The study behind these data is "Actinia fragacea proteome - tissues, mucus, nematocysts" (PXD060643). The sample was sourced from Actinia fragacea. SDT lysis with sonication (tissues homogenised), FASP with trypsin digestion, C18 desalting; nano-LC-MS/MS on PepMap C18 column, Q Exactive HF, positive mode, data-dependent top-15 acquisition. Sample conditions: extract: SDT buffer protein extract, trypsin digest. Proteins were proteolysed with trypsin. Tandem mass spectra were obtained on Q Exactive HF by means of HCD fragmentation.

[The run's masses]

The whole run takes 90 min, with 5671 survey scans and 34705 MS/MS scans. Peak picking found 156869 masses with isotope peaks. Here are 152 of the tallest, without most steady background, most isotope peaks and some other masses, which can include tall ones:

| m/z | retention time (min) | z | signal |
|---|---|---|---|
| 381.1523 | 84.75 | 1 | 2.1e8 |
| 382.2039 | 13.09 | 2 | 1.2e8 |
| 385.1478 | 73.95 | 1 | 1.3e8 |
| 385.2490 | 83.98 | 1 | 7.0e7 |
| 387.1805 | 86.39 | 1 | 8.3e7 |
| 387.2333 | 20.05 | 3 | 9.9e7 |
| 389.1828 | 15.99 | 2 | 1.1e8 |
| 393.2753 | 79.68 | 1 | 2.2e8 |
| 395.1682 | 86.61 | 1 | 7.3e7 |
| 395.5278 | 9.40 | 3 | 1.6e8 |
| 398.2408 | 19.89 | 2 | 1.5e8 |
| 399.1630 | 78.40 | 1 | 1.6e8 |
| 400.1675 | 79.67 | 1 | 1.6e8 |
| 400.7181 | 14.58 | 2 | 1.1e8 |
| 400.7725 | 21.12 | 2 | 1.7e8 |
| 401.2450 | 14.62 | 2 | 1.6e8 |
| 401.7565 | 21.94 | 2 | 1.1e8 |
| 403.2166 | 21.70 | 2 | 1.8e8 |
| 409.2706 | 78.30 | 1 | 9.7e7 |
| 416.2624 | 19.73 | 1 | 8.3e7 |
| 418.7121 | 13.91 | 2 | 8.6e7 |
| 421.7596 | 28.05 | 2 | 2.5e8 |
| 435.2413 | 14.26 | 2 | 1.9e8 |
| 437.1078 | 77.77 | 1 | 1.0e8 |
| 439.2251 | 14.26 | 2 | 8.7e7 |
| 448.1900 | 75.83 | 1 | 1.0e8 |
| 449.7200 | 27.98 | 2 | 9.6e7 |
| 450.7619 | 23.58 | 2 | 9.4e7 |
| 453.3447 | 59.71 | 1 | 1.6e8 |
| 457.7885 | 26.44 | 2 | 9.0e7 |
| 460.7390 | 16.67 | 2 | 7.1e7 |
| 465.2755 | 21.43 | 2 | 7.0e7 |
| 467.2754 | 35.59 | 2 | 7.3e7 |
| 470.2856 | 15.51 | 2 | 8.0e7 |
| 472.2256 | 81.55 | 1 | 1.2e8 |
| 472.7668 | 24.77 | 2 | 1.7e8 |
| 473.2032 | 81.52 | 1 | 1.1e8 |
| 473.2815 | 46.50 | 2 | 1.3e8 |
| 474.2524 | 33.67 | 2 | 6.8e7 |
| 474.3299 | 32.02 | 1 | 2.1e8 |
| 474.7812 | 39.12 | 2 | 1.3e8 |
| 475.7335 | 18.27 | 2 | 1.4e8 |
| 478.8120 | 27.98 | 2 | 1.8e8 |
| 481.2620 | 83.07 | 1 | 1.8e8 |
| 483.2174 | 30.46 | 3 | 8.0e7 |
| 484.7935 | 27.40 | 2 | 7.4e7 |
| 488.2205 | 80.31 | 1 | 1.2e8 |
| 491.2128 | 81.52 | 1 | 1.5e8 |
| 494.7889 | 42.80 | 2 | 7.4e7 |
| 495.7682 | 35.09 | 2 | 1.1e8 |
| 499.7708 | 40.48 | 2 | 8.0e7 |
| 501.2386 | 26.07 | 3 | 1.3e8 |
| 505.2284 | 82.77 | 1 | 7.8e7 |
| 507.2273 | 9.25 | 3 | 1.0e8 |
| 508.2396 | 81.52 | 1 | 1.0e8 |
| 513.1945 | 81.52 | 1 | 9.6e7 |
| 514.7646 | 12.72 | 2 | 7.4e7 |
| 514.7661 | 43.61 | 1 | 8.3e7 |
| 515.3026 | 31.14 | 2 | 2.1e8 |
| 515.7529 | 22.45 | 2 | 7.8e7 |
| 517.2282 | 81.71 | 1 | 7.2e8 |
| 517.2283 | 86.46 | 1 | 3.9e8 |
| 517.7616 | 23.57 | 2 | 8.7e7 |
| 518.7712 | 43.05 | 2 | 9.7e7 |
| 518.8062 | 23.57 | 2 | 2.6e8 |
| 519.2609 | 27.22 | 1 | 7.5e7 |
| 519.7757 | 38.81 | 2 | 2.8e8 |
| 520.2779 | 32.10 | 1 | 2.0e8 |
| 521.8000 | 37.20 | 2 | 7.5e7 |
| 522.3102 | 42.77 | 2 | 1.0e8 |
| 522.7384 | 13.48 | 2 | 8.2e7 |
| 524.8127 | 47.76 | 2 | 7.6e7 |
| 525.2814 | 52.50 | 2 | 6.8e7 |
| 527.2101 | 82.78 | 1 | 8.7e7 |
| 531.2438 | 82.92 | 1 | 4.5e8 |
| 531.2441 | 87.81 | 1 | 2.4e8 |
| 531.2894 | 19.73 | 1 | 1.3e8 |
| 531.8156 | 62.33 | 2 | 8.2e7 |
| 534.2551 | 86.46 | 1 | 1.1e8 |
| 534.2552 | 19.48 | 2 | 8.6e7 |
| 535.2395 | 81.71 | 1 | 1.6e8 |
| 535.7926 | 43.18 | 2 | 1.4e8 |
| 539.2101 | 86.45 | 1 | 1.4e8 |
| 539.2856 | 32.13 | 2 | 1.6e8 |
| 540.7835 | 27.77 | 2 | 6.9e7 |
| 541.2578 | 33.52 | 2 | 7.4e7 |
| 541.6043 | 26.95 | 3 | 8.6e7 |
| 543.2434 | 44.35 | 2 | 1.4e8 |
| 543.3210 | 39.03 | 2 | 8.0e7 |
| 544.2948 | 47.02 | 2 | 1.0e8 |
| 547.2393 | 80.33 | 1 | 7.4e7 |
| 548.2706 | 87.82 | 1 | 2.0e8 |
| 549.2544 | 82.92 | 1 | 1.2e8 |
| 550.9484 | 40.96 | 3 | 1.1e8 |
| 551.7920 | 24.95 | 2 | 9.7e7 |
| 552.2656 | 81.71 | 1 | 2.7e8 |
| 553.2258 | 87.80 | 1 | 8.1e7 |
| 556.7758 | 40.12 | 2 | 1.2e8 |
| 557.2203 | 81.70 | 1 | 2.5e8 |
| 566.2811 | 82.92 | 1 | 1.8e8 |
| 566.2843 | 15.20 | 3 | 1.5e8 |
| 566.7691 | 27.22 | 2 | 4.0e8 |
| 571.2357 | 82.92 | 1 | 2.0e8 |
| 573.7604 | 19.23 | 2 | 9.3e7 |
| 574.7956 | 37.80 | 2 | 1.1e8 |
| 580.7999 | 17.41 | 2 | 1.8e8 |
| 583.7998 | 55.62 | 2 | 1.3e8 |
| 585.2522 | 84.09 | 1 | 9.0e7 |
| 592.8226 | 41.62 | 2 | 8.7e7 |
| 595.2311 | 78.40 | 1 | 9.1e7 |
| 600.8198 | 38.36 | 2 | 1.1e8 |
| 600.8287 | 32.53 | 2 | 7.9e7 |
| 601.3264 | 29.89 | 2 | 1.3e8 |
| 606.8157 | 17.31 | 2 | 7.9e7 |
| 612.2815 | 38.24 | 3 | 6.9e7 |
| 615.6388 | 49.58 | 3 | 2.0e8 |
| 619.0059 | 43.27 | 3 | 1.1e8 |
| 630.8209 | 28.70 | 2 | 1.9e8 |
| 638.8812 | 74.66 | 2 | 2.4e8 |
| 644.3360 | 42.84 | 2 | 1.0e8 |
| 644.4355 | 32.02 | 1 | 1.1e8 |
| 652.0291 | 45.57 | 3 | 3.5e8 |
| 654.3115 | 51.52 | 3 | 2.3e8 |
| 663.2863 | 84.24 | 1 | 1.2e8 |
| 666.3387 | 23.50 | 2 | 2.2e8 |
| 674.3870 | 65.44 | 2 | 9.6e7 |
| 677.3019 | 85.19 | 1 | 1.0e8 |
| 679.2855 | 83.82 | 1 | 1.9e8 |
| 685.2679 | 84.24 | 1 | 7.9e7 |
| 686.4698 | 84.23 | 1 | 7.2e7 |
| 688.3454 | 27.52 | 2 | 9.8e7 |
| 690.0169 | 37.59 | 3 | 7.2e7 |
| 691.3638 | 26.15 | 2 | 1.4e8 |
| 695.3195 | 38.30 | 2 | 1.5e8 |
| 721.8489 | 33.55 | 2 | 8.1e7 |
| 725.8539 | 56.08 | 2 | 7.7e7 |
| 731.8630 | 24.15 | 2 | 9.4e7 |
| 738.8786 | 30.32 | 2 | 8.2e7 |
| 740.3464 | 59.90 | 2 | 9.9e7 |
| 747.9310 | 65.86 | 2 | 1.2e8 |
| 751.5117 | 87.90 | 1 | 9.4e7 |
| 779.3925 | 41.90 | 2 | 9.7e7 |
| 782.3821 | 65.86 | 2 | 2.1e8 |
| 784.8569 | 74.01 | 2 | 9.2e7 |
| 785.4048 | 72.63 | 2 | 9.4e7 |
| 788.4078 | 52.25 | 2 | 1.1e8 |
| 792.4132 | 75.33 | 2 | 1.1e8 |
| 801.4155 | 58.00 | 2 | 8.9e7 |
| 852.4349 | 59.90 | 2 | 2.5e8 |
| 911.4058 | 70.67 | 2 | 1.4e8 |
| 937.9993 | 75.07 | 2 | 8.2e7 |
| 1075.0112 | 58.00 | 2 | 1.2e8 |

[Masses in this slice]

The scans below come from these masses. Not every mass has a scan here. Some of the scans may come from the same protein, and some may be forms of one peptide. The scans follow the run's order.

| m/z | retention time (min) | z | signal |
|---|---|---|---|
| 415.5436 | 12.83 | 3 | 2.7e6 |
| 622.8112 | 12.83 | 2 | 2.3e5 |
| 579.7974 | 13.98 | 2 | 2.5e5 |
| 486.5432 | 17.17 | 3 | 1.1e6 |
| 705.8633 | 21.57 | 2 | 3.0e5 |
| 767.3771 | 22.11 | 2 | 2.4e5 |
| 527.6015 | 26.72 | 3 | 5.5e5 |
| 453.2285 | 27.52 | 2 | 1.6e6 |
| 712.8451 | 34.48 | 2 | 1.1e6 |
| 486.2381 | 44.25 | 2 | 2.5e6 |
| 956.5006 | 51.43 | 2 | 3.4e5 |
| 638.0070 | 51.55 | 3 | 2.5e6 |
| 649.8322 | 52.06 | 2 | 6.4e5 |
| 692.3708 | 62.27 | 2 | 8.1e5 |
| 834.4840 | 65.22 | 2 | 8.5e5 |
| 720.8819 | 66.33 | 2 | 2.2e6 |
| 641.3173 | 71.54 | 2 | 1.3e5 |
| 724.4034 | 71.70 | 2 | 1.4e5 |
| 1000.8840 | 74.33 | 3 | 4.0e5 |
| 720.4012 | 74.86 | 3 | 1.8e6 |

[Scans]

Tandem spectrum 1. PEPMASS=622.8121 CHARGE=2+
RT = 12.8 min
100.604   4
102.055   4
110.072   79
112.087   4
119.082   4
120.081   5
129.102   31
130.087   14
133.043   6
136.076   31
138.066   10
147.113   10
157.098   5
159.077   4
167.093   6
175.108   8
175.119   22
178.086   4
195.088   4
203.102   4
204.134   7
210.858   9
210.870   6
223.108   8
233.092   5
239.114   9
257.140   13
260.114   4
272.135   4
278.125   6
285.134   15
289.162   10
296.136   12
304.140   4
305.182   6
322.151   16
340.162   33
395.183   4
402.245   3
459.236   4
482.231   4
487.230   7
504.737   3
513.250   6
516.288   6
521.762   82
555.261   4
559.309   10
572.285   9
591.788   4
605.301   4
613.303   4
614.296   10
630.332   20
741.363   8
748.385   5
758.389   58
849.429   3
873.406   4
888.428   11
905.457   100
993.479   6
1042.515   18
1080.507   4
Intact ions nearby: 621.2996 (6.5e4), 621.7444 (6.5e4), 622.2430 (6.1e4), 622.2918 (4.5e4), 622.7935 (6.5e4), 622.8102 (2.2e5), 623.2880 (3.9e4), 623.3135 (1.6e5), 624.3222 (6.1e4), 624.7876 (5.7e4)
Putative peptide: TTHFQNNLNR
Certainty: confident
From: Endothelin-converting enzyme homolog isoform X1 (LOC116305239, A0A6P8IYD3, Actinia tenebrosa)
Annotated peaks:
- H immonium, 110.072
- R-NH3 immonium, 112.087
- F immonium, 120.081
- a2, 175.108
- y1, 175.119
- b2, 203.102
- TH internal, 239.114
- HF-CO internal, 257.140
- y2-NH3, 272.135
- HF internal, 285.134
- y2, 289.162
- b3-H2O, 322.151
- b3, 340.162
- y3, 402.245
- a4, 459.236
- b4, 487.230
- y8-NH3^2+, 513.250
- y4, 516.288
- y8^2+, 521.762
- y9^2+, 572.285
- y5-NH3, 613.303
- parent-NH3^2+, 614.296
- y5, 630.332
- y6-NH3, 741.363
- y6, 758.389
- y7-NH3, 888.428
- y7, 905.457
- y8, 1042.515

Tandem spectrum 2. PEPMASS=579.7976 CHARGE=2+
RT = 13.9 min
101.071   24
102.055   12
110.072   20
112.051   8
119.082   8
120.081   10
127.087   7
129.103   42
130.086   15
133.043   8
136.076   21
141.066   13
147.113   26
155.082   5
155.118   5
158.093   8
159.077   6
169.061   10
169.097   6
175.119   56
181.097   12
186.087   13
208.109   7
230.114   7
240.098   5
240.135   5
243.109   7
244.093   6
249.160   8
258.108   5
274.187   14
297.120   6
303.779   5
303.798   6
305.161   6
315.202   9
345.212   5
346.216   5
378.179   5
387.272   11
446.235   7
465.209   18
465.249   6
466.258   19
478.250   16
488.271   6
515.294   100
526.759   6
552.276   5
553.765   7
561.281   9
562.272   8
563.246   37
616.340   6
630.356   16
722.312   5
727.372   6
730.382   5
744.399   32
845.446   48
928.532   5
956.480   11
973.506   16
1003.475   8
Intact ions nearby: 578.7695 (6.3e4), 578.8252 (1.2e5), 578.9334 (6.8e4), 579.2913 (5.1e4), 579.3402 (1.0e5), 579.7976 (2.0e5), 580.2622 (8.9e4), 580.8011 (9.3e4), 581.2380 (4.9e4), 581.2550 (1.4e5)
Putative peptide: ANQTNNELVR
Certainty: confident
From: protein-tyrosine-phosphatase (LOC116304708, A0A6P8ITU3, Actinia tenebrosa)
Annotated peaks:
- Q immonium, 101.071
- E immonium, 102.055
- a2, 158.093
- b2-NH3, 169.061
- y1, 175.119
- b2, 186.087
- y2, 274.187
- b3-NH3, 297.120
- y3, 387.272
- y8-H2O^2+, 478.250
- y5, 630.356
- y6-NH3, 727.372
- y6, 744.399
- y7, 845.446
- y8-NH3, 956.480
- y8, 973.506

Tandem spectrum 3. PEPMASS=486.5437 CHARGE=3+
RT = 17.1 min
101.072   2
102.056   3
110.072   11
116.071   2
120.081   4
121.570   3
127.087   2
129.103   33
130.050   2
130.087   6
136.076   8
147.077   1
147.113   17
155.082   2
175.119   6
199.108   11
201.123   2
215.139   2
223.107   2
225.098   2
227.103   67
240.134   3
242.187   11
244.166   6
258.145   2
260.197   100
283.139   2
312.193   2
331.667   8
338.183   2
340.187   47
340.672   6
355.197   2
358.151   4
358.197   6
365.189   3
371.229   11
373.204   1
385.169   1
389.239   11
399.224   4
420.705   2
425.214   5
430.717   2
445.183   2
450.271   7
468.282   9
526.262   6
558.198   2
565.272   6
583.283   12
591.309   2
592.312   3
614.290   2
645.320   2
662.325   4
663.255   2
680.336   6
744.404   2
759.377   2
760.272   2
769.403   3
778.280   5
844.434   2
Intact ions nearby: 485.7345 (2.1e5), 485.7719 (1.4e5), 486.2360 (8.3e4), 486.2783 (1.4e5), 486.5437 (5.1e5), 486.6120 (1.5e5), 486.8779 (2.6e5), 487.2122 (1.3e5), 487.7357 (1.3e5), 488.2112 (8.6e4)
Putative peptide: YGHSMSDPGTSYR
Certainty: confident
From: Pyruvate dehydrogenase E1 component subunit alpha (LOC116294308, A0A6P8HRK4, Actinia tenebrosa)
Annotated peaks:
- H immonium, 110.072
- Y immonium, 136.076
- y1, 175.119
- y5-H2O^2+, 283.139
- y6-H2O^2+, 331.667
- y2, 338.183
- y6^2+, 340.672
- b3, 358.151
- y3, 425.214
- b4, 445.183
- y4, 526.262
- y5-H2O, 565.272
- y5, 583.283
- y6-H2O, 662.325
- b6, 663.255
- y6, 680.336
- b7-H2O, 760.272
- b7, 778.280

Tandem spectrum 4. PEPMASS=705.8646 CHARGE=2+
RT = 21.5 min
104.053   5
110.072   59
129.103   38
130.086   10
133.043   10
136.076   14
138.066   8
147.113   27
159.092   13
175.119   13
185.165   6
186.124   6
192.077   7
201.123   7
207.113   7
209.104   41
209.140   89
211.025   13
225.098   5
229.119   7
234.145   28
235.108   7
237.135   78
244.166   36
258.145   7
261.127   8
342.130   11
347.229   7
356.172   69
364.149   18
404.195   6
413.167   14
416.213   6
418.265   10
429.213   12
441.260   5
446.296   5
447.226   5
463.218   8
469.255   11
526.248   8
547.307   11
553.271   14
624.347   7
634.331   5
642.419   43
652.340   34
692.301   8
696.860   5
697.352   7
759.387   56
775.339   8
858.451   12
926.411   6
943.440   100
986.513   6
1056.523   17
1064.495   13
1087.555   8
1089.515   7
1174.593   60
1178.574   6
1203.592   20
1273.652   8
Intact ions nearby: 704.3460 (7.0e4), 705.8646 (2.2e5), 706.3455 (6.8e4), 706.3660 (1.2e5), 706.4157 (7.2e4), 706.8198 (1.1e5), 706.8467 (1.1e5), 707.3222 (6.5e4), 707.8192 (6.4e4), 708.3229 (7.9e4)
Putative peptide: HVSTQVPDEALSK
Certainty: confident
From: Asparagine synthetase [glutamine-hydrolyzing] (LOC116301825, A0A6P8IIX7, Actinia tenebrosa)
Annotated peaks:
- H immonium, 110.072
- y1-H2O, 129.103
- y1-NH3, 130.086
- y1, 147.113
- LS internal, 201.123
- a2, 209.140
- y2, 234.145
- b2, 237.135
- PDE internal, 342.130
- y3, 347.229
- PDEA internal, 413.167
- VSTQ internal, 416.213
- y4, 418.265
- PDEAL internal, 526.248
- y5, 547.307
- b5, 553.271
- a6, 624.347
- b6-H2O, 634.331
- b6, 652.340
- parent-H2O^2+, 696.860
- parent-NH3^2+, 697.352
- y7, 759.387
- y8, 858.451
- y9, 986.513
- b10, 1064.495
- y10, 1087.555
- y11, 1174.593
- y12, 1273.652

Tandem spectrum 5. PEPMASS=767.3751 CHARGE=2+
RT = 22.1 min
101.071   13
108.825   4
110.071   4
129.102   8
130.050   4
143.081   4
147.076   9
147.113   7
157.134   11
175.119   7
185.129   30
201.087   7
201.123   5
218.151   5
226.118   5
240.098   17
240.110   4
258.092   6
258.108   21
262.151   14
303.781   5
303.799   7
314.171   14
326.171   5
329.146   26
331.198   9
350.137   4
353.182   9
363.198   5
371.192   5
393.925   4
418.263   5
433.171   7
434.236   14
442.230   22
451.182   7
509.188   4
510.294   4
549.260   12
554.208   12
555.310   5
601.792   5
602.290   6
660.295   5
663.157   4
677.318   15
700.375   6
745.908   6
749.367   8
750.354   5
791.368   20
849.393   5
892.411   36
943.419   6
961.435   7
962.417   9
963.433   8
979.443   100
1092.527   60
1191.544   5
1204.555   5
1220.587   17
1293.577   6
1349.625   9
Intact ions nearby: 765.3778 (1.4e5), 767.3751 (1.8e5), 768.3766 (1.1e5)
Putative peptide: IAEQLSTNQDATSR
Certainty: probable
From: Acetylserotonin O-methyltransferase (LOC116291505, A0A6P8HFH4, Actinia tenebrosa)
Annotated peaks:
- Q immonium, 101.071
- a2, 157.134
- y1, 175.119
- b2, 185.129
- AE internal, 201.087
- LS internal, 201.123
- EQ-H2O internal, 240.098
- EQ internal, 258.108
- y2, 262.151
- b3, 314.171
- AEQ internal, 329.146
- EQL-H2O internal, 353.182
- y3, 363.198
- EQL internal, 371.192
- y4, 434.236
- b4, 442.230
- y5, 549.260
- b5, 555.310
- y11-H2O^2+, 601.792
- y11-H2O^2+ isotope, 602.290
- y6-NH3, 660.295
- y6, 677.318
- y7, 791.368
- y8, 892.411
- y9-H2O, 961.435
- y9-NH3, 962.417
- y9, 979.443
- y10, 1092.527
- y11, 1220.587
- y12, 1349.625

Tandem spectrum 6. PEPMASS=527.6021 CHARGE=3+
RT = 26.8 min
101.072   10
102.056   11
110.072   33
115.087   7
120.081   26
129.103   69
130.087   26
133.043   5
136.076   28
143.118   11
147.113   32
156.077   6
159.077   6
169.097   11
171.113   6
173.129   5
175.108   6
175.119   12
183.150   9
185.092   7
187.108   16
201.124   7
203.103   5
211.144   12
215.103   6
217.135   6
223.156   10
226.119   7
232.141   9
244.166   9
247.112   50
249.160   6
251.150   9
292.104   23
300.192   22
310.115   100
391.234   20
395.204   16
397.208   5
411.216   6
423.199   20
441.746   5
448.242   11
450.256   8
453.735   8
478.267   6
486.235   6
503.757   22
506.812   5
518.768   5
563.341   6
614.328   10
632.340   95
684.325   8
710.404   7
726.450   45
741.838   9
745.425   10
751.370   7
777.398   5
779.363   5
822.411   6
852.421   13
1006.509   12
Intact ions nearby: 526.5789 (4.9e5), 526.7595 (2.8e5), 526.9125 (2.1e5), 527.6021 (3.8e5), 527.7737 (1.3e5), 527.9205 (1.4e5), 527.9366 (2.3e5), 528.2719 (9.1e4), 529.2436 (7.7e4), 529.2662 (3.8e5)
Putative peptide: RGHVIEEGQVAGTPM
Certainty: probable
From: Translation elongation factor 2-like (LOC116294198, A0A6P8HY58, Actinia tenebrosa)
Annotated peaks:
- Q immonium, 101.072
- E immonium, 102.056
- H immonium, 110.072
- y2, 247.112
- b7^2+, 411.216
- b4, 450.256
- b9^2+, 503.757
- b5, 563.341
- b9, 1006.509

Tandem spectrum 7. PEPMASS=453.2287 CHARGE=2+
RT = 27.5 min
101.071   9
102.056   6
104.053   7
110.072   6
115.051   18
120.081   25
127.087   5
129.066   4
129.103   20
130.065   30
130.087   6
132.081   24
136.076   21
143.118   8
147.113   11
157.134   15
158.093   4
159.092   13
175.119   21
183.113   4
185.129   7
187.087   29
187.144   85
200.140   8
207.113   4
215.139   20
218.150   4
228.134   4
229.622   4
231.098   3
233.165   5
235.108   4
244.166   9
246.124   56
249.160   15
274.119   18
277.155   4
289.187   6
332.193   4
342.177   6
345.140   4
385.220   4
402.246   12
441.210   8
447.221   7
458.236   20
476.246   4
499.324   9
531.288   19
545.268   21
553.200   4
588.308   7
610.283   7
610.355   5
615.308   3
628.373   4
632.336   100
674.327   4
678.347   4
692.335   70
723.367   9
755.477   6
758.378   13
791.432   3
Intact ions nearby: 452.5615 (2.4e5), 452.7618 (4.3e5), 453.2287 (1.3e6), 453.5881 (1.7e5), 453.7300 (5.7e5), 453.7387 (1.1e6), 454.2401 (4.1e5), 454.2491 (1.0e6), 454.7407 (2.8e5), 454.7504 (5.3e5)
Putative peptide: SWTENLR
Certainty: probable
From: Eukaryotic translation initiation factor 4E-1A-like (LOC116296743, A0A6P8HZ20, Actinia tenebrosa)
Annotated peaks:
- E immonium, 102.056
- y1-NH3, 158.093
- W immonium, 159.092
- y1, 175.119
- a2, 246.124
- b2, 274.119
- TEN internal, 345.140
- y3-NH3, 385.220
- y3, 402.246
- y4, 531.288
- y5-NH3, 615.308
- y5, 632.336

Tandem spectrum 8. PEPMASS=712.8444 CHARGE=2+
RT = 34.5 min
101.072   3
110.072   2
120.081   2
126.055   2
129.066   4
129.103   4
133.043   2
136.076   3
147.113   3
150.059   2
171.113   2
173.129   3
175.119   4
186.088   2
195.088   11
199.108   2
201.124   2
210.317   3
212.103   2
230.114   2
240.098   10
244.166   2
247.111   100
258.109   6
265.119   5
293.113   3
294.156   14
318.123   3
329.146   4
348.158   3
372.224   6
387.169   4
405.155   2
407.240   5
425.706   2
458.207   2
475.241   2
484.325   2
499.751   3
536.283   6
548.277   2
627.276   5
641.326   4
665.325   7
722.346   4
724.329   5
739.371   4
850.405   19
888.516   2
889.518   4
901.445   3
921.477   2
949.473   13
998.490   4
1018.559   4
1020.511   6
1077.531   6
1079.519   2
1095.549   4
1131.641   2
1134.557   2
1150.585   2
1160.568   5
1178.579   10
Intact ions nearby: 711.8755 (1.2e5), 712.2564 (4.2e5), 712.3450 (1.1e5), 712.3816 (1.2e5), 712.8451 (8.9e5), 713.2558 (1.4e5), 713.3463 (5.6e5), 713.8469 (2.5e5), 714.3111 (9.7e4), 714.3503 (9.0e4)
Compared with scan 6, this peptide measures about 156.11 Da lighter. Recurring here: scan 6's y2. Shifted by that mass, divided by the ion's charge: scan 6's b5 to 407.240 (b4 here), b9 to 850.405 (b8 here), b9^2+ to 425.706 (b8^2+ here).
Putative peptide: GHVIEEGQVAGTPM
Certainty: confident
From: Translation elongation factor 2-like (LOC116294198, A0A6P8HY58, Actinia tenebrosa)
Annotated peaks:
- Q immonium, 101.072
- H immonium, 110.072
- AG internal, 129.066
- y1, 150.059
- VA internal, 171.113
- GQ internal, 186.088
- b2, 195.088
- TP internal, 199.108
- AGT-H2O internal, 212.103
- AGT internal, 230.114
- y2, 247.111
- b3, 294.156
- y3, 348.158
- y4-H2O, 387.169
- b4, 407.240
- b8^2+, 425.706
- y5-H2O, 458.207
- b9^2+, 475.241
- b5, 536.283
- b6, 665.325
- b7, 722.346
- b8, 850.405
- a9, 921.477
- b9, 949.473
- b10, 1020.511
- b11, 1077.531
- a12, 1150.585
- b12-H2O, 1160.568
- b12, 1178.579

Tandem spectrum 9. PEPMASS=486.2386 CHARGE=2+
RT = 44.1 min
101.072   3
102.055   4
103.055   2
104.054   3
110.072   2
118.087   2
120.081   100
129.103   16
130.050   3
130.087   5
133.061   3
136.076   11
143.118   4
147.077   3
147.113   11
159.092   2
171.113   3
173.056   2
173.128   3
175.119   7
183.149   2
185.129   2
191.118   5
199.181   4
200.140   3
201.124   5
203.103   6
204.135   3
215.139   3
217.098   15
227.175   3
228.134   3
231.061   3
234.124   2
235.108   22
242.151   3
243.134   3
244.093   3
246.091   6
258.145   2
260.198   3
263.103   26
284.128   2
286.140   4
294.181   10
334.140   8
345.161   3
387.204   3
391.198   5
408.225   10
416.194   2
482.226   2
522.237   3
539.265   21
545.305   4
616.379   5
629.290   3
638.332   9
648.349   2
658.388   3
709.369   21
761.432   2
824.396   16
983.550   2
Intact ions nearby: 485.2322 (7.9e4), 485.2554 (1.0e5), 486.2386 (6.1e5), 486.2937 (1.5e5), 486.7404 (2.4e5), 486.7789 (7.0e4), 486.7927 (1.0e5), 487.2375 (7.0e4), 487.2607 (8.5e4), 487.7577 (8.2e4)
Putative peptide: FDAVMNFK
Certainty: confident
From: Translation elongation factor 2-like (LOC116294198, A0A6P8HY58, Actinia tenebrosa)
Annotated peaks:
- M immonium, 104.054
- F immonium, 120.081
- y1-H2O, 129.103
- y1-NH3, 130.087
- AV-CO internal, 143.118
- y1, 147.113
- AV internal, 171.113
- a2, 235.108
- MN internal, 246.091
- b2, 263.103
- DAV internal, 286.140
- y2, 294.181
- b3, 334.140
- VMN internal, 345.161
- y3-NH3, 391.198
- y3, 408.225
- AVMN internal, 416.194
- y4-NH3, 522.237
- y4, 539.265
- y5, 638.332
- y6, 709.369
- y7, 824.396

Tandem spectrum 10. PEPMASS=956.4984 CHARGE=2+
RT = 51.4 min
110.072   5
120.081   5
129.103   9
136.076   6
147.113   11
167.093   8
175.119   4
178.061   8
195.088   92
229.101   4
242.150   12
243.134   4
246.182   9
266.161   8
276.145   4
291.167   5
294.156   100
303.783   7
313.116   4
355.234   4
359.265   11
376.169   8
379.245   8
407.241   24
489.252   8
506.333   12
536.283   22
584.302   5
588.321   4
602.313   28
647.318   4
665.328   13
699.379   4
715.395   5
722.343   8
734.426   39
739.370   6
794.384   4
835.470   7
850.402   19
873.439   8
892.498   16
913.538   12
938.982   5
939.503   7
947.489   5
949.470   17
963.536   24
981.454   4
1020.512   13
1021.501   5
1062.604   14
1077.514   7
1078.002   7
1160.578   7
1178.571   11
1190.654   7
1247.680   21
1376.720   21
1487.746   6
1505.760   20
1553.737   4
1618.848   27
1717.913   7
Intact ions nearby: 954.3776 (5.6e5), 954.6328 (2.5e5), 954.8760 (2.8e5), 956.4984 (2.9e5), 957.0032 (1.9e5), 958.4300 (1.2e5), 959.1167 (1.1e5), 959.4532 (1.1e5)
Against scan 8, the neutral mass is about 487.31 Da heavier. Shared peaks include scan 8's b5, b6, b7, b8, b9, b10, b11 and b12. Moved by the same mass: scan 8's y2 to 734.426 (y6 here), y3 to 835.470 (y7 here).
Putative peptide: GHVIEEGQVAGTPMFLVK
Certainty: probable
From: Translation elongation factor 2-like (LOC116294198, A0A6P8HY58, Actinia tenebrosa)
Annotated peaks:
- H immonium, 110.072
- F immonium, 120.081
- y1-H2O, 129.103
- y1, 147.113
- a2, 167.093
- b2, 195.088
- PM internal, 229.101
- IE internal, 243.134
- y2, 246.182
- a3, 266.161
- b3-H2O, 276.145
- b3, 294.156
- y3, 359.265
- PMF internal, 376.169
- a4, 379.245
- b4, 407.241
- PMFL internal, 489.252
- y4, 506.333
- b5, 536.283
- PMFLV internal, 588.321
- b6-H2O, 647.318
- b6, 665.328
- b7, 722.343
- y6, 734.426
- y7, 835.470
- b8, 850.402
- y8, 892.498
- parent-H2O^2+, 947.489
- b9, 949.470
- y9, 963.536
- b10, 1020.512
- y10, 1062.604
- b11, 1077.514
- b12-H2O, 1160.578
- b12, 1178.571
- y11, 1190.654
- y12, 1247.680
- y13, 1376.720
- y14-H2O, 1487.746
- y14, 1505.760
- b15, 1553.737
- y15, 1618.848
- y16, 1717.913

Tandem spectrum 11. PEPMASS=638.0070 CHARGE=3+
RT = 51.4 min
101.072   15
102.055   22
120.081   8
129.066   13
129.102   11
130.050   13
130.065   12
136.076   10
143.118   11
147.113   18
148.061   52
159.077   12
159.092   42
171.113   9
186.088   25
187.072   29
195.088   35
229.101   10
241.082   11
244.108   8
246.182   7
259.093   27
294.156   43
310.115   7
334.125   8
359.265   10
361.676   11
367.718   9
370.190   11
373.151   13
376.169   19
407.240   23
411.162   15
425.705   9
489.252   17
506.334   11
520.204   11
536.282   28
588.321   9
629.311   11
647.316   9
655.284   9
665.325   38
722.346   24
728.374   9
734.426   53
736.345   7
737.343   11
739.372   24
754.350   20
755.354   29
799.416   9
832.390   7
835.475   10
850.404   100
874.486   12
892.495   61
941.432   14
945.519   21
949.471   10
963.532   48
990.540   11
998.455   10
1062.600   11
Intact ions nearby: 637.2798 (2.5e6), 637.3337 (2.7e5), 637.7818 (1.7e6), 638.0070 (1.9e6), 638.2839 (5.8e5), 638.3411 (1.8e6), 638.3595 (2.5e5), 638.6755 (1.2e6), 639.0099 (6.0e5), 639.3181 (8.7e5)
The same neutral mass as scan 10, at another charge and at about the same time. The peaks in common include scan 10's y2, y3, y4, y6, y7, y8, y9 and y10.
Putative peptide: GHVIEEGQVAGTPMFLVK
Certainty: confident
From: Translation elongation factor 2-like (LOC116294198, A0A6P8HY58, Actinia tenebrosa)
Annotated peaks:
- Q immonium, 101.072
- E immonium, 102.055
- F immonium, 120.081
- AG internal, 129.066
- y1-H2O, 129.102
- VA-CO internal, 143.118
- y1, 147.113
- GT internal, 159.077
- VA internal, 171.113
- GQ internal, 186.088
- EG internal, 187.072
- b2, 195.088
- PM internal, 229.101
- EE-H2O internal, 241.082
- y2, 246.182
- EE internal, 259.093
- b3, 294.156
- y3, 359.265
- b7^2+, 361.676
- y6^2+, 367.718
- PMF internal, 376.169
- b4, 407.240
- b8^2+, 425.705
- PMFL internal, 489.252
- y4, 506.334
- b5, 536.282
- PMFLV internal, 588.321
- b13-H2O^2+, 629.311
- b6-H2O, 647.316
- b6, 665.325
- b7, 722.346
- y6, 734.426
- b8-H2O, 832.390
- y7, 835.475
- b8, 850.404
- y8-H2O, 874.486
- y8, 892.495
- y9-H2O, 945.519
- b9, 949.471
- y9, 963.532
- y10, 1062.600

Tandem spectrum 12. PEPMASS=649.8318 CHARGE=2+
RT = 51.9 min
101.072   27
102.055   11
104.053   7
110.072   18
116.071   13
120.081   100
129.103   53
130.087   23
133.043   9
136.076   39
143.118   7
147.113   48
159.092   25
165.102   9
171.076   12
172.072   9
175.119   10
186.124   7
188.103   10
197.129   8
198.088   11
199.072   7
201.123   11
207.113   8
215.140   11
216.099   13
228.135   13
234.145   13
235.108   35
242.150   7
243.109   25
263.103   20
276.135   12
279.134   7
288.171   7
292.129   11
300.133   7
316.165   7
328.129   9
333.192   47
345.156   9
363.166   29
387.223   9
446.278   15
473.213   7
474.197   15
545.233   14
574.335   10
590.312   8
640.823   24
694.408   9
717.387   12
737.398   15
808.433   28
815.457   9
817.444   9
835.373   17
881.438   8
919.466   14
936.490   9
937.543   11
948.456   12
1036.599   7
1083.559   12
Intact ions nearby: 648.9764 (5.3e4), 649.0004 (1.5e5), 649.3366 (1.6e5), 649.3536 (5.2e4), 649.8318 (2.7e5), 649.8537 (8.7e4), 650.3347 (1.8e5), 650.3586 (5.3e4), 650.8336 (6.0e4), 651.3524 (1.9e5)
Putative peptide: QSFQAYQIWK
Certainty: confident
From: Endothelin-converting enzyme homolog isoform X1 (LOC116305239, A0A6P8IYD3, Actinia tenebrosa)
Annotated peaks:
- a1, 101.072
- F immonium, 120.081
- y1-H2O, 129.103
- y1-NH3, 130.087
- Y immonium, 136.076
- y1, 147.113
- W immonium, 159.092
- a2, 188.103
- b2-H2O, 198.088
- b2-NH3, 199.072
- SF-CO internal, 207.113
- b2, 216.099
- SF internal, 235.108
- QI internal, 242.150
- FQ internal, 276.135
- YQ internal, 292.129
- y2-NH3, 316.165
- y2, 333.192
- b3-H2O, 345.156
- b3, 363.166
- y3, 446.278
- b4-H2O, 473.213
- b4-NH3, 474.197
- b5-NH3, 545.233
- y4, 574.335
- parent-H2O^2+, 640.823
- y5, 737.398
- y6, 808.433
- b7-H2O, 835.373
- y7-NH3, 919.466
- y7, 936.490
- b8-H2O, 948.456
- y8, 1083.559

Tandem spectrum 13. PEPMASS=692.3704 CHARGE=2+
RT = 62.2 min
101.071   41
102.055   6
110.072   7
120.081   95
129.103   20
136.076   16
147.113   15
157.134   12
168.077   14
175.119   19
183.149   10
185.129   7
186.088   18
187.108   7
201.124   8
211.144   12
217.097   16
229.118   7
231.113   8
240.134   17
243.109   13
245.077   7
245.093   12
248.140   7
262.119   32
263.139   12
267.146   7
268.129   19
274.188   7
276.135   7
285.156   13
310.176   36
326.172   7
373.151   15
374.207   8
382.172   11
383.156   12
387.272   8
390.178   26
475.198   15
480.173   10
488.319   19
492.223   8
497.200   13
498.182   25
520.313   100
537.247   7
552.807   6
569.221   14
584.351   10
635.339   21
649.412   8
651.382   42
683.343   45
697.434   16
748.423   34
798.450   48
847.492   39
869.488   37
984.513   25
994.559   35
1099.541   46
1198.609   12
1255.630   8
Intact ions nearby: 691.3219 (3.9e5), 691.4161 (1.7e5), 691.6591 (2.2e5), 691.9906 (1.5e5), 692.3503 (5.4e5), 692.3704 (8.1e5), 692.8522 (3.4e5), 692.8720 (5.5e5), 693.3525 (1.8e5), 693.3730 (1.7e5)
Putative peptide: FNQFVLDPIYK
Certainty: confident
From: Translation elongation factor 2-like (LOC116294198, A0A6P8HY58, Actinia tenebrosa)
Annotated peaks:
- Q immonium, 101.071
- F immonium, 120.081
- y1-H2O, 129.103
- Y immonium, 136.076
- y1, 147.113
- b2-NH3, 245.093
- b2, 262.119
- y2, 310.176
- LDP internal, 326.172
- b3-NH3, 373.151
- PIY internal, 374.207
- b3, 390.178
- y4, 520.313
- b4, 537.247
- y9-H2O^2+, 552.807
- y5, 635.339
- y6, 748.423
- y7, 847.492
- y8, 994.559

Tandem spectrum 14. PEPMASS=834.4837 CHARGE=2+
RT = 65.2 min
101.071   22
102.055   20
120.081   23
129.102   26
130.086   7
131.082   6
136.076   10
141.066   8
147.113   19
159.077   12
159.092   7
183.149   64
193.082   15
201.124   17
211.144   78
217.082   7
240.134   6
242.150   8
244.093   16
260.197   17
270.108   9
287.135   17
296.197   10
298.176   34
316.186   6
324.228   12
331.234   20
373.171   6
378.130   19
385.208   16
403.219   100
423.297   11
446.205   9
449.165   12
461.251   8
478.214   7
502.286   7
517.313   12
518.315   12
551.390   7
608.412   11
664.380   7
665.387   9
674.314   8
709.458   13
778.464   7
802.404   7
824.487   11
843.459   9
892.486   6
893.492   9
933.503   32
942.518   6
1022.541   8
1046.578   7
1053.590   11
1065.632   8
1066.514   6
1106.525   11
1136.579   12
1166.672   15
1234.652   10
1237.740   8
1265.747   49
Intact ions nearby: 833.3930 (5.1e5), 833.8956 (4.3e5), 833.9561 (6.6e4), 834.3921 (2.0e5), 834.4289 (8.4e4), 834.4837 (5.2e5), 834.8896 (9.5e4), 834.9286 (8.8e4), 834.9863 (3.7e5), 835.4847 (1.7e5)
Putative peptide: LSLQDTGKPILVPLSS
Certainty: probable
From: Prefoldin subunit 5-like isoform X1 (LOC116289090, A0A6P8HGW3, Actinia tenebrosa)
Annotated peaks:
- Q immonium, 101.071
- y2, 193.082
- b2, 201.124
- b3-H2O, 296.197
- PLS internal, 298.176
- PIL internal, 324.228
- y4-H2O, 385.208
- y4, 403.219
- PILV internal, 423.297
- y5, 502.286
- b8, 843.459
- b10, 1053.590
- b11, 1166.672
- b12, 1265.747

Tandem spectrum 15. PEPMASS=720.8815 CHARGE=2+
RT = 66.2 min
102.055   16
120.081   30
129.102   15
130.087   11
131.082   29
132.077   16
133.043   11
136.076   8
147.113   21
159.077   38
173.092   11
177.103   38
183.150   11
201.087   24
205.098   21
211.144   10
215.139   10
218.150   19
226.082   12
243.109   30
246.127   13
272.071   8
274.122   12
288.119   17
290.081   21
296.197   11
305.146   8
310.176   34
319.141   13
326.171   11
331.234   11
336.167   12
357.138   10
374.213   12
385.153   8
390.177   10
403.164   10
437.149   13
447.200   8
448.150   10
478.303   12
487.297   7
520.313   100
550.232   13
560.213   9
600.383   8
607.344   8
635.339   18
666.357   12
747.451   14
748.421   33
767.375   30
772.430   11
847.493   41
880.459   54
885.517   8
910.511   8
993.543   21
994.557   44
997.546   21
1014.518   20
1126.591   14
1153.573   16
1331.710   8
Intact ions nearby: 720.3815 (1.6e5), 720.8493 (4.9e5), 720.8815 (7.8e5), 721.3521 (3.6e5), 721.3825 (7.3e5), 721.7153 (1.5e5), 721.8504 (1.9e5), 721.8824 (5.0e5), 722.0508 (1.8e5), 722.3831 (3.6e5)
Against scan 13, the neutral mass is about 57.02 Da heavier. The peaks in common include scan 13's y1, y2, y4, y5, y6, y7 and y8. Shifted by that mass: that scan's b2 to 319.141 (b3 here), b3 to 447.200 (b4 here).
Putative peptide: GFNQFVLDPIYK
Certainty: confident
From: Translation elongation factor 2-like (LOC116294198, A0A6P8HY58, Actinia tenebrosa)
Annotated peaks:
- F immonium, 120.081
- y1-H2O, 129.102
- y1-NH3, 130.087
- Y immonium, 136.076
- y1, 147.113
- a2, 177.103
- b2, 205.098
- y2, 310.176
- b3, 319.141
- LDP internal, 326.171
- FNQ internal, 390.177
- b4, 447.200
- y4, 520.313
- y5, 635.339
- y6, 748.421
- y7, 847.493
- y8, 994.557

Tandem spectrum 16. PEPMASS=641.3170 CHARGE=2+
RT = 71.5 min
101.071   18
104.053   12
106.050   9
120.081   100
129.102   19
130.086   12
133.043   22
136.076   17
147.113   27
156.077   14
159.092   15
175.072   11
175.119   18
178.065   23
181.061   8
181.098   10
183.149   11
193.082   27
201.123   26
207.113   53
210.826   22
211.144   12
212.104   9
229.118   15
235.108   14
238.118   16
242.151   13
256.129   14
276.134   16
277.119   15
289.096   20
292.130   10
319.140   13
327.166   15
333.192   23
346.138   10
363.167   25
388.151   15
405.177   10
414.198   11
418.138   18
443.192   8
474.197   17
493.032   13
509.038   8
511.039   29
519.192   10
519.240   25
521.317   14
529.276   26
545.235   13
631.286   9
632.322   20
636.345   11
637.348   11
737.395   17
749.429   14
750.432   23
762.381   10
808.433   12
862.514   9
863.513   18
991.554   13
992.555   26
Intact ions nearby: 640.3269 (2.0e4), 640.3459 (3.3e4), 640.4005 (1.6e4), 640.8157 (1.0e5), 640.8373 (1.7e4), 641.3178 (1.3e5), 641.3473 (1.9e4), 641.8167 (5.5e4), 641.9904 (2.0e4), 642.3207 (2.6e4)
Compared with scan 12, the neutral mass is about 17.03 Da lighter. The peaks in common include scan 12's y1, y2, y5 and y6. Moved by the same mass: that scan's b3 to 346.138.
Putative peptide: (-17.03)-QSFQAYQIWK
Certainty: confident
From: Endothelin-converting enzyme homolog isoform X1 (LOC116305239, A0A6P8IYD3, Actinia tenebrosa)
Annotated peaks:
- Q immonium, 101.071
- F immonium, 120.081
- y1-H2O, 129.102
- y1-NH3, 130.086
- Y immonium, 136.076
- y1, 147.113
- W immonium, 159.092
- b2-H2O, 181.061
- y2, 333.192
- b3, 346.138
- SFQ internal, 363.167
- b4, 474.197
- b5, 545.235
- y5, 737.395
- y6, 808.433

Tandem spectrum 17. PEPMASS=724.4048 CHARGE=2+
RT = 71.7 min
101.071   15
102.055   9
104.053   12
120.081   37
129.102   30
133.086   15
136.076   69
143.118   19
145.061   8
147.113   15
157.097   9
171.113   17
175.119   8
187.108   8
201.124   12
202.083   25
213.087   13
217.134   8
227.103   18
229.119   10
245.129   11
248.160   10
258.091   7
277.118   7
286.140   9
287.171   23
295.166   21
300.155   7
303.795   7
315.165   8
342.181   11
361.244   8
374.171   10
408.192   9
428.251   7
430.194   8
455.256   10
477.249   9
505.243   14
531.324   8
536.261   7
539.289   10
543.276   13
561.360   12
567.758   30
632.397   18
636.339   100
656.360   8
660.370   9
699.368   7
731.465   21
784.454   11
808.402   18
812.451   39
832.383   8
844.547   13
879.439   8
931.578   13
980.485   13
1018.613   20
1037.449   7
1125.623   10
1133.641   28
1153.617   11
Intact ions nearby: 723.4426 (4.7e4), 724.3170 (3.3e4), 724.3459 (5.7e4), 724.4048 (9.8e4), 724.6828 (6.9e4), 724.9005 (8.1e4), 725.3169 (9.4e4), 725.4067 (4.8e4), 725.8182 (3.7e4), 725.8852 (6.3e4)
Putative peptide: SGGLDSSLVASLLTK
Certainty: confident
From: Asparagine synthetase [glutamine-hydrolyzing] (LOC116301825, A0A6P8IIX7, Actinia tenebrosa)
Annotated peaks:
- y1-H2O, 129.102
- b2, 145.061
- y1, 147.113
- b3, 202.083
- y2, 248.160
- GLD internal, 286.140
- a4, 287.171
- b4, 315.165
- y3, 361.244
- b5, 430.194
- y5, 561.360
- y6, 632.397
- y7, 731.465
- y8, 844.547
- y9, 931.578
- y10, 1018.613
- y11, 1133.641

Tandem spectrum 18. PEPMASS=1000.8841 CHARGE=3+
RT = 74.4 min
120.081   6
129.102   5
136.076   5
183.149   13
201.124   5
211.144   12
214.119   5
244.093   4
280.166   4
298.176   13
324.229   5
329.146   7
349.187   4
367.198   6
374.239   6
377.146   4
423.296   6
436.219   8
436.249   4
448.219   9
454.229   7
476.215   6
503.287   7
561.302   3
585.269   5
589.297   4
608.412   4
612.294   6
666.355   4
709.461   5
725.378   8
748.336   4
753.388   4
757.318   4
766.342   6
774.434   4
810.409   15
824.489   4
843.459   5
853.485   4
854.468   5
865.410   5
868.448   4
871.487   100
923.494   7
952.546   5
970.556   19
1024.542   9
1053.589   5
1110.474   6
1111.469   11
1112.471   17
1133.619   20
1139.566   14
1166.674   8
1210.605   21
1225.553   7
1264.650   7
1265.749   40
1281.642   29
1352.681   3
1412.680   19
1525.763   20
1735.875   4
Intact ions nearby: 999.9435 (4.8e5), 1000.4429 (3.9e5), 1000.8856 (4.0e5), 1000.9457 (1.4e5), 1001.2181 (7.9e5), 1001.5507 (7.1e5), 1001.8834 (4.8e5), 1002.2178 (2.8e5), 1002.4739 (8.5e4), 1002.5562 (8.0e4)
Compared with scan 14, the neutral mass is about 1332.68 Da heavier. Shared peaks include that scan's b2, b8, b10, b11 and b12. Shifted by that mass: scan 14's y2 to 1525.763 (y14 here), y4 to 1735.875 (y16 here).
Putative peptide: LSLQDTGKPILVPLSSSMYVPGTLENIK
Certainty: probable
From: Prefoldin subunit 5-like isoform X1 (LOC116289090, A0A6P8HGW3, Actinia tenebrosa)
Annotated peaks:
- y1-H2O, 129.102
- Y immonium, 136.076
- PI-CO internal, 183.149
- b2, 201.124
- PI internal, 211.144
- QD internal, 244.093
- PLS-H2O internal, 280.166
- PLS internal, 298.176
- PIL internal, 324.229
- y3, 374.239
- PILV internal, 423.296
- y8^2+, 436.249
- y4, 503.287
- PGTLEN internal, 612.294
- y7, 774.434
- b8, 843.459
- y8-H2O, 853.485
- y8-NH3, 854.468
- y16^2+, 868.448
- y8, 871.487
- b9-NH3, 923.494
- y9-H2O, 952.546
- y9, 970.556
- b10, 1053.589
- y10, 1133.619
- b11, 1166.674
- y11, 1264.650
- b12, 1265.749
- y14, 1525.763
- y16, 1735.875

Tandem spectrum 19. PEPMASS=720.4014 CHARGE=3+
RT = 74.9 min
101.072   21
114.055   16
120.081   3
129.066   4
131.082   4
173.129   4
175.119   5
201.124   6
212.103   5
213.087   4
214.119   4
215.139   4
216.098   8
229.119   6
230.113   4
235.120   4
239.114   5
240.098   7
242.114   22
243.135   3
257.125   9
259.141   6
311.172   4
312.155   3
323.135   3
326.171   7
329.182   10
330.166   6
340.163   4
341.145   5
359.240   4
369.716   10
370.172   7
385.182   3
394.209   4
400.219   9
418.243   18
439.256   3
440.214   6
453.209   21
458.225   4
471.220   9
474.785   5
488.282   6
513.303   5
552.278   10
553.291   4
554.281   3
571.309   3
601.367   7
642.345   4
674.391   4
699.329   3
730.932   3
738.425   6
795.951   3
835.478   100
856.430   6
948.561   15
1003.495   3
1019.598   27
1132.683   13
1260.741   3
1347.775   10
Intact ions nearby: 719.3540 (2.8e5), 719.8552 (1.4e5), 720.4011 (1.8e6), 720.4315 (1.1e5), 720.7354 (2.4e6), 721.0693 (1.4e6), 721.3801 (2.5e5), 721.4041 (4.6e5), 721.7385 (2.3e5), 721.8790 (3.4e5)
Putative peptide: (+42.01)-AQQTVEISQLAIPHLEALR
Certainty: confident
From: Prefoldin subunit 5-like isoform X1 (LOC116289090, A0A6P8HGW3, Actinia tenebrosa)
Annotated peaks:
- Q immonium, 101.072
- b1, 114.055
- TV-CO internal, 173.129
- y1, 175.119
- TV internal, 201.124
- QT-H2O internal, 212.103
- a2, 214.119
- EI-CO internal, 215.139
- SQ internal, 216.098
- VE internal, 229.119
- QT internal, 230.113
- PH internal, 235.120
- b2, 242.114
- EI internal, 243.135
- QQ internal, 257.125
- QTV-H2O internal, 311.172
- TVE-H2O internal, 312.155
- QTV internal, 329.182
- TVE internal, 330.166
- y3, 359.240
- y6^2+, 369.716
- b3, 370.172
- SQLA internal, 400.219
- y7^2+, 418.243
- b4-H2O, 453.209
- QTVE internal, 458.225
- b4, 471.220
- y8^2+, 474.785
- y4, 488.282
- b5-H2O, 552.278
- y5, 601.367
- y12^2+, 674.391
- b6, 699.329
- y13^2+, 730.932
- y6, 738.425
- y7, 835.478
- y8, 948.561
- y9, 1019.598
- y10, 1132.683
- y11, 1260.741
- y12, 1347.775

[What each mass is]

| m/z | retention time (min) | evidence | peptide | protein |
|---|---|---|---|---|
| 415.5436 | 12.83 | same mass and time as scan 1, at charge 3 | TTHFQNNLNR | Endothelin-converting enzyme homolog isoform X1 (A0A6P8IYD3) |
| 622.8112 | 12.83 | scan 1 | TTHFQNNLNR | Endothelin-converting enzyme homolog isoform X1 (A0A6P8IYD3) |
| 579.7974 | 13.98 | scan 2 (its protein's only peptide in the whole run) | ANQTNNELVR | protein-tyrosine-phosphatase (A0A6P8ITU3) (rests on one peptide) |
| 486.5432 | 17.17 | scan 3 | YGHSMSDPGTSYR | Pyruvate dehydrogenase E1 component subunit alpha (A0A6P8HRK4) |
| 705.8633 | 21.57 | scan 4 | HVSTQVPDEALSK | Asparagine synthetase [glutamine-hydrolyzing] (A0A6P8IIX7) |
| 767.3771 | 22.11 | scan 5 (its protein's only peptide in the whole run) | IAEQLSTNQDATSR | Acetylserotonin O-methyltransferase (A0A6P8HFH4) (rests on one peptide) |
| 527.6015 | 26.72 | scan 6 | RGHVIEEGQVAGTPM | Translation elongation factor 2-like (A0A6P8HY58) |
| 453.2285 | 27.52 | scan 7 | SWTENLR | Eukaryotic translation initiation factor 4E-1A-like (A0A6P8HZ20) |
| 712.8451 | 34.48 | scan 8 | GHVIEEGQVAGTPM | Translation elongation factor 2-like (A0A6P8HY58) |
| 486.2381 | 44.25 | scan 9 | FDAVMNFK | Translation elongation factor 2-like (A0A6P8HY58) |
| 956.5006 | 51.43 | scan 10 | GHVIEEGQVAGTPMFLVK | Translation elongation factor 2-like (A0A6P8HY58) |
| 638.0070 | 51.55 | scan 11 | GHVIEEGQVAGTPMFLVK | Translation elongation factor 2-like (A0A6P8HY58) |
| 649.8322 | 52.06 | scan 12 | QSFQAYQIWK | Endothelin-converting enzyme homolog isoform X1 (A0A6P8IYD3) |
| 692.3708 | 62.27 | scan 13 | FNQFVLDPIYK | Translation elongation factor 2-like (A0A6P8HY58) |
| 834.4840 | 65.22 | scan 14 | LSLQDTGKPILVPLSS | Prefoldin subunit 5-like isoform X1 (A0A6P8HGW3) |
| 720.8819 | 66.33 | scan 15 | GFNQFVLDPIYK | Translation elongation factor 2-like (A0A6P8HY58) |
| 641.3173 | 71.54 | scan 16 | (-17.03)-QSFQAYQIWK | Endothelin-converting enzyme homolog isoform X1 (A0A6P8IYD3) |
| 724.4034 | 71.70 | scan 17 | SGGLDSSLVASLLTK | Asparagine synthetase [glutamine-hydrolyzing] (A0A6P8IIX7) |
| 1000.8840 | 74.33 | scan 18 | LSLQDTGKPILVPLSSSMYVPGTLENIK | Prefoldin subunit 5-like isoform X1 (A0A6P8HGW3) |
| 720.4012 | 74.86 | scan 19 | (+42.01)-AQQTVEISQLAIPHLEALR | Prefoldin subunit 5-like isoform X1 (A0A6P8HGW3) |

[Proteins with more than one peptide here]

- Scans 1, 12 and 16: 2 peptides of Endothelin-converting enzyme homolog isoform X1 (LOC116305239, A0A6P8IYD3, Actinia tenebrosa). These scans cover residues 545-554 and 694-703 of its 788 residues.
- Scans 4 and 17: 2 peptides of Asparagine synthetase [glutamine-hydrolyzing] (LOC116301825, A0A6P8IIX7, Actinia tenebrosa). These scans cover residues 256-270 and 488-500 of its 556 residues.
- Scans 6, 8, 9, 10, 11, 13 and 15: 6 peptides of Translation elongation factor 2-like (LOC116294198, A0A6P8HY58, Actinia tenebrosa). These scans cover residues 271-282, 284-291 and 750-768 of its 841 residues.
- Scans 14, 18 and 19: 3 peptides of Prefoldin subunit 5-like isoform X1 (LOC116289090, A0A6P8HGW3, Actinia tenebrosa). These scans cover residues 2-20 and 54-81 of its 154 residues.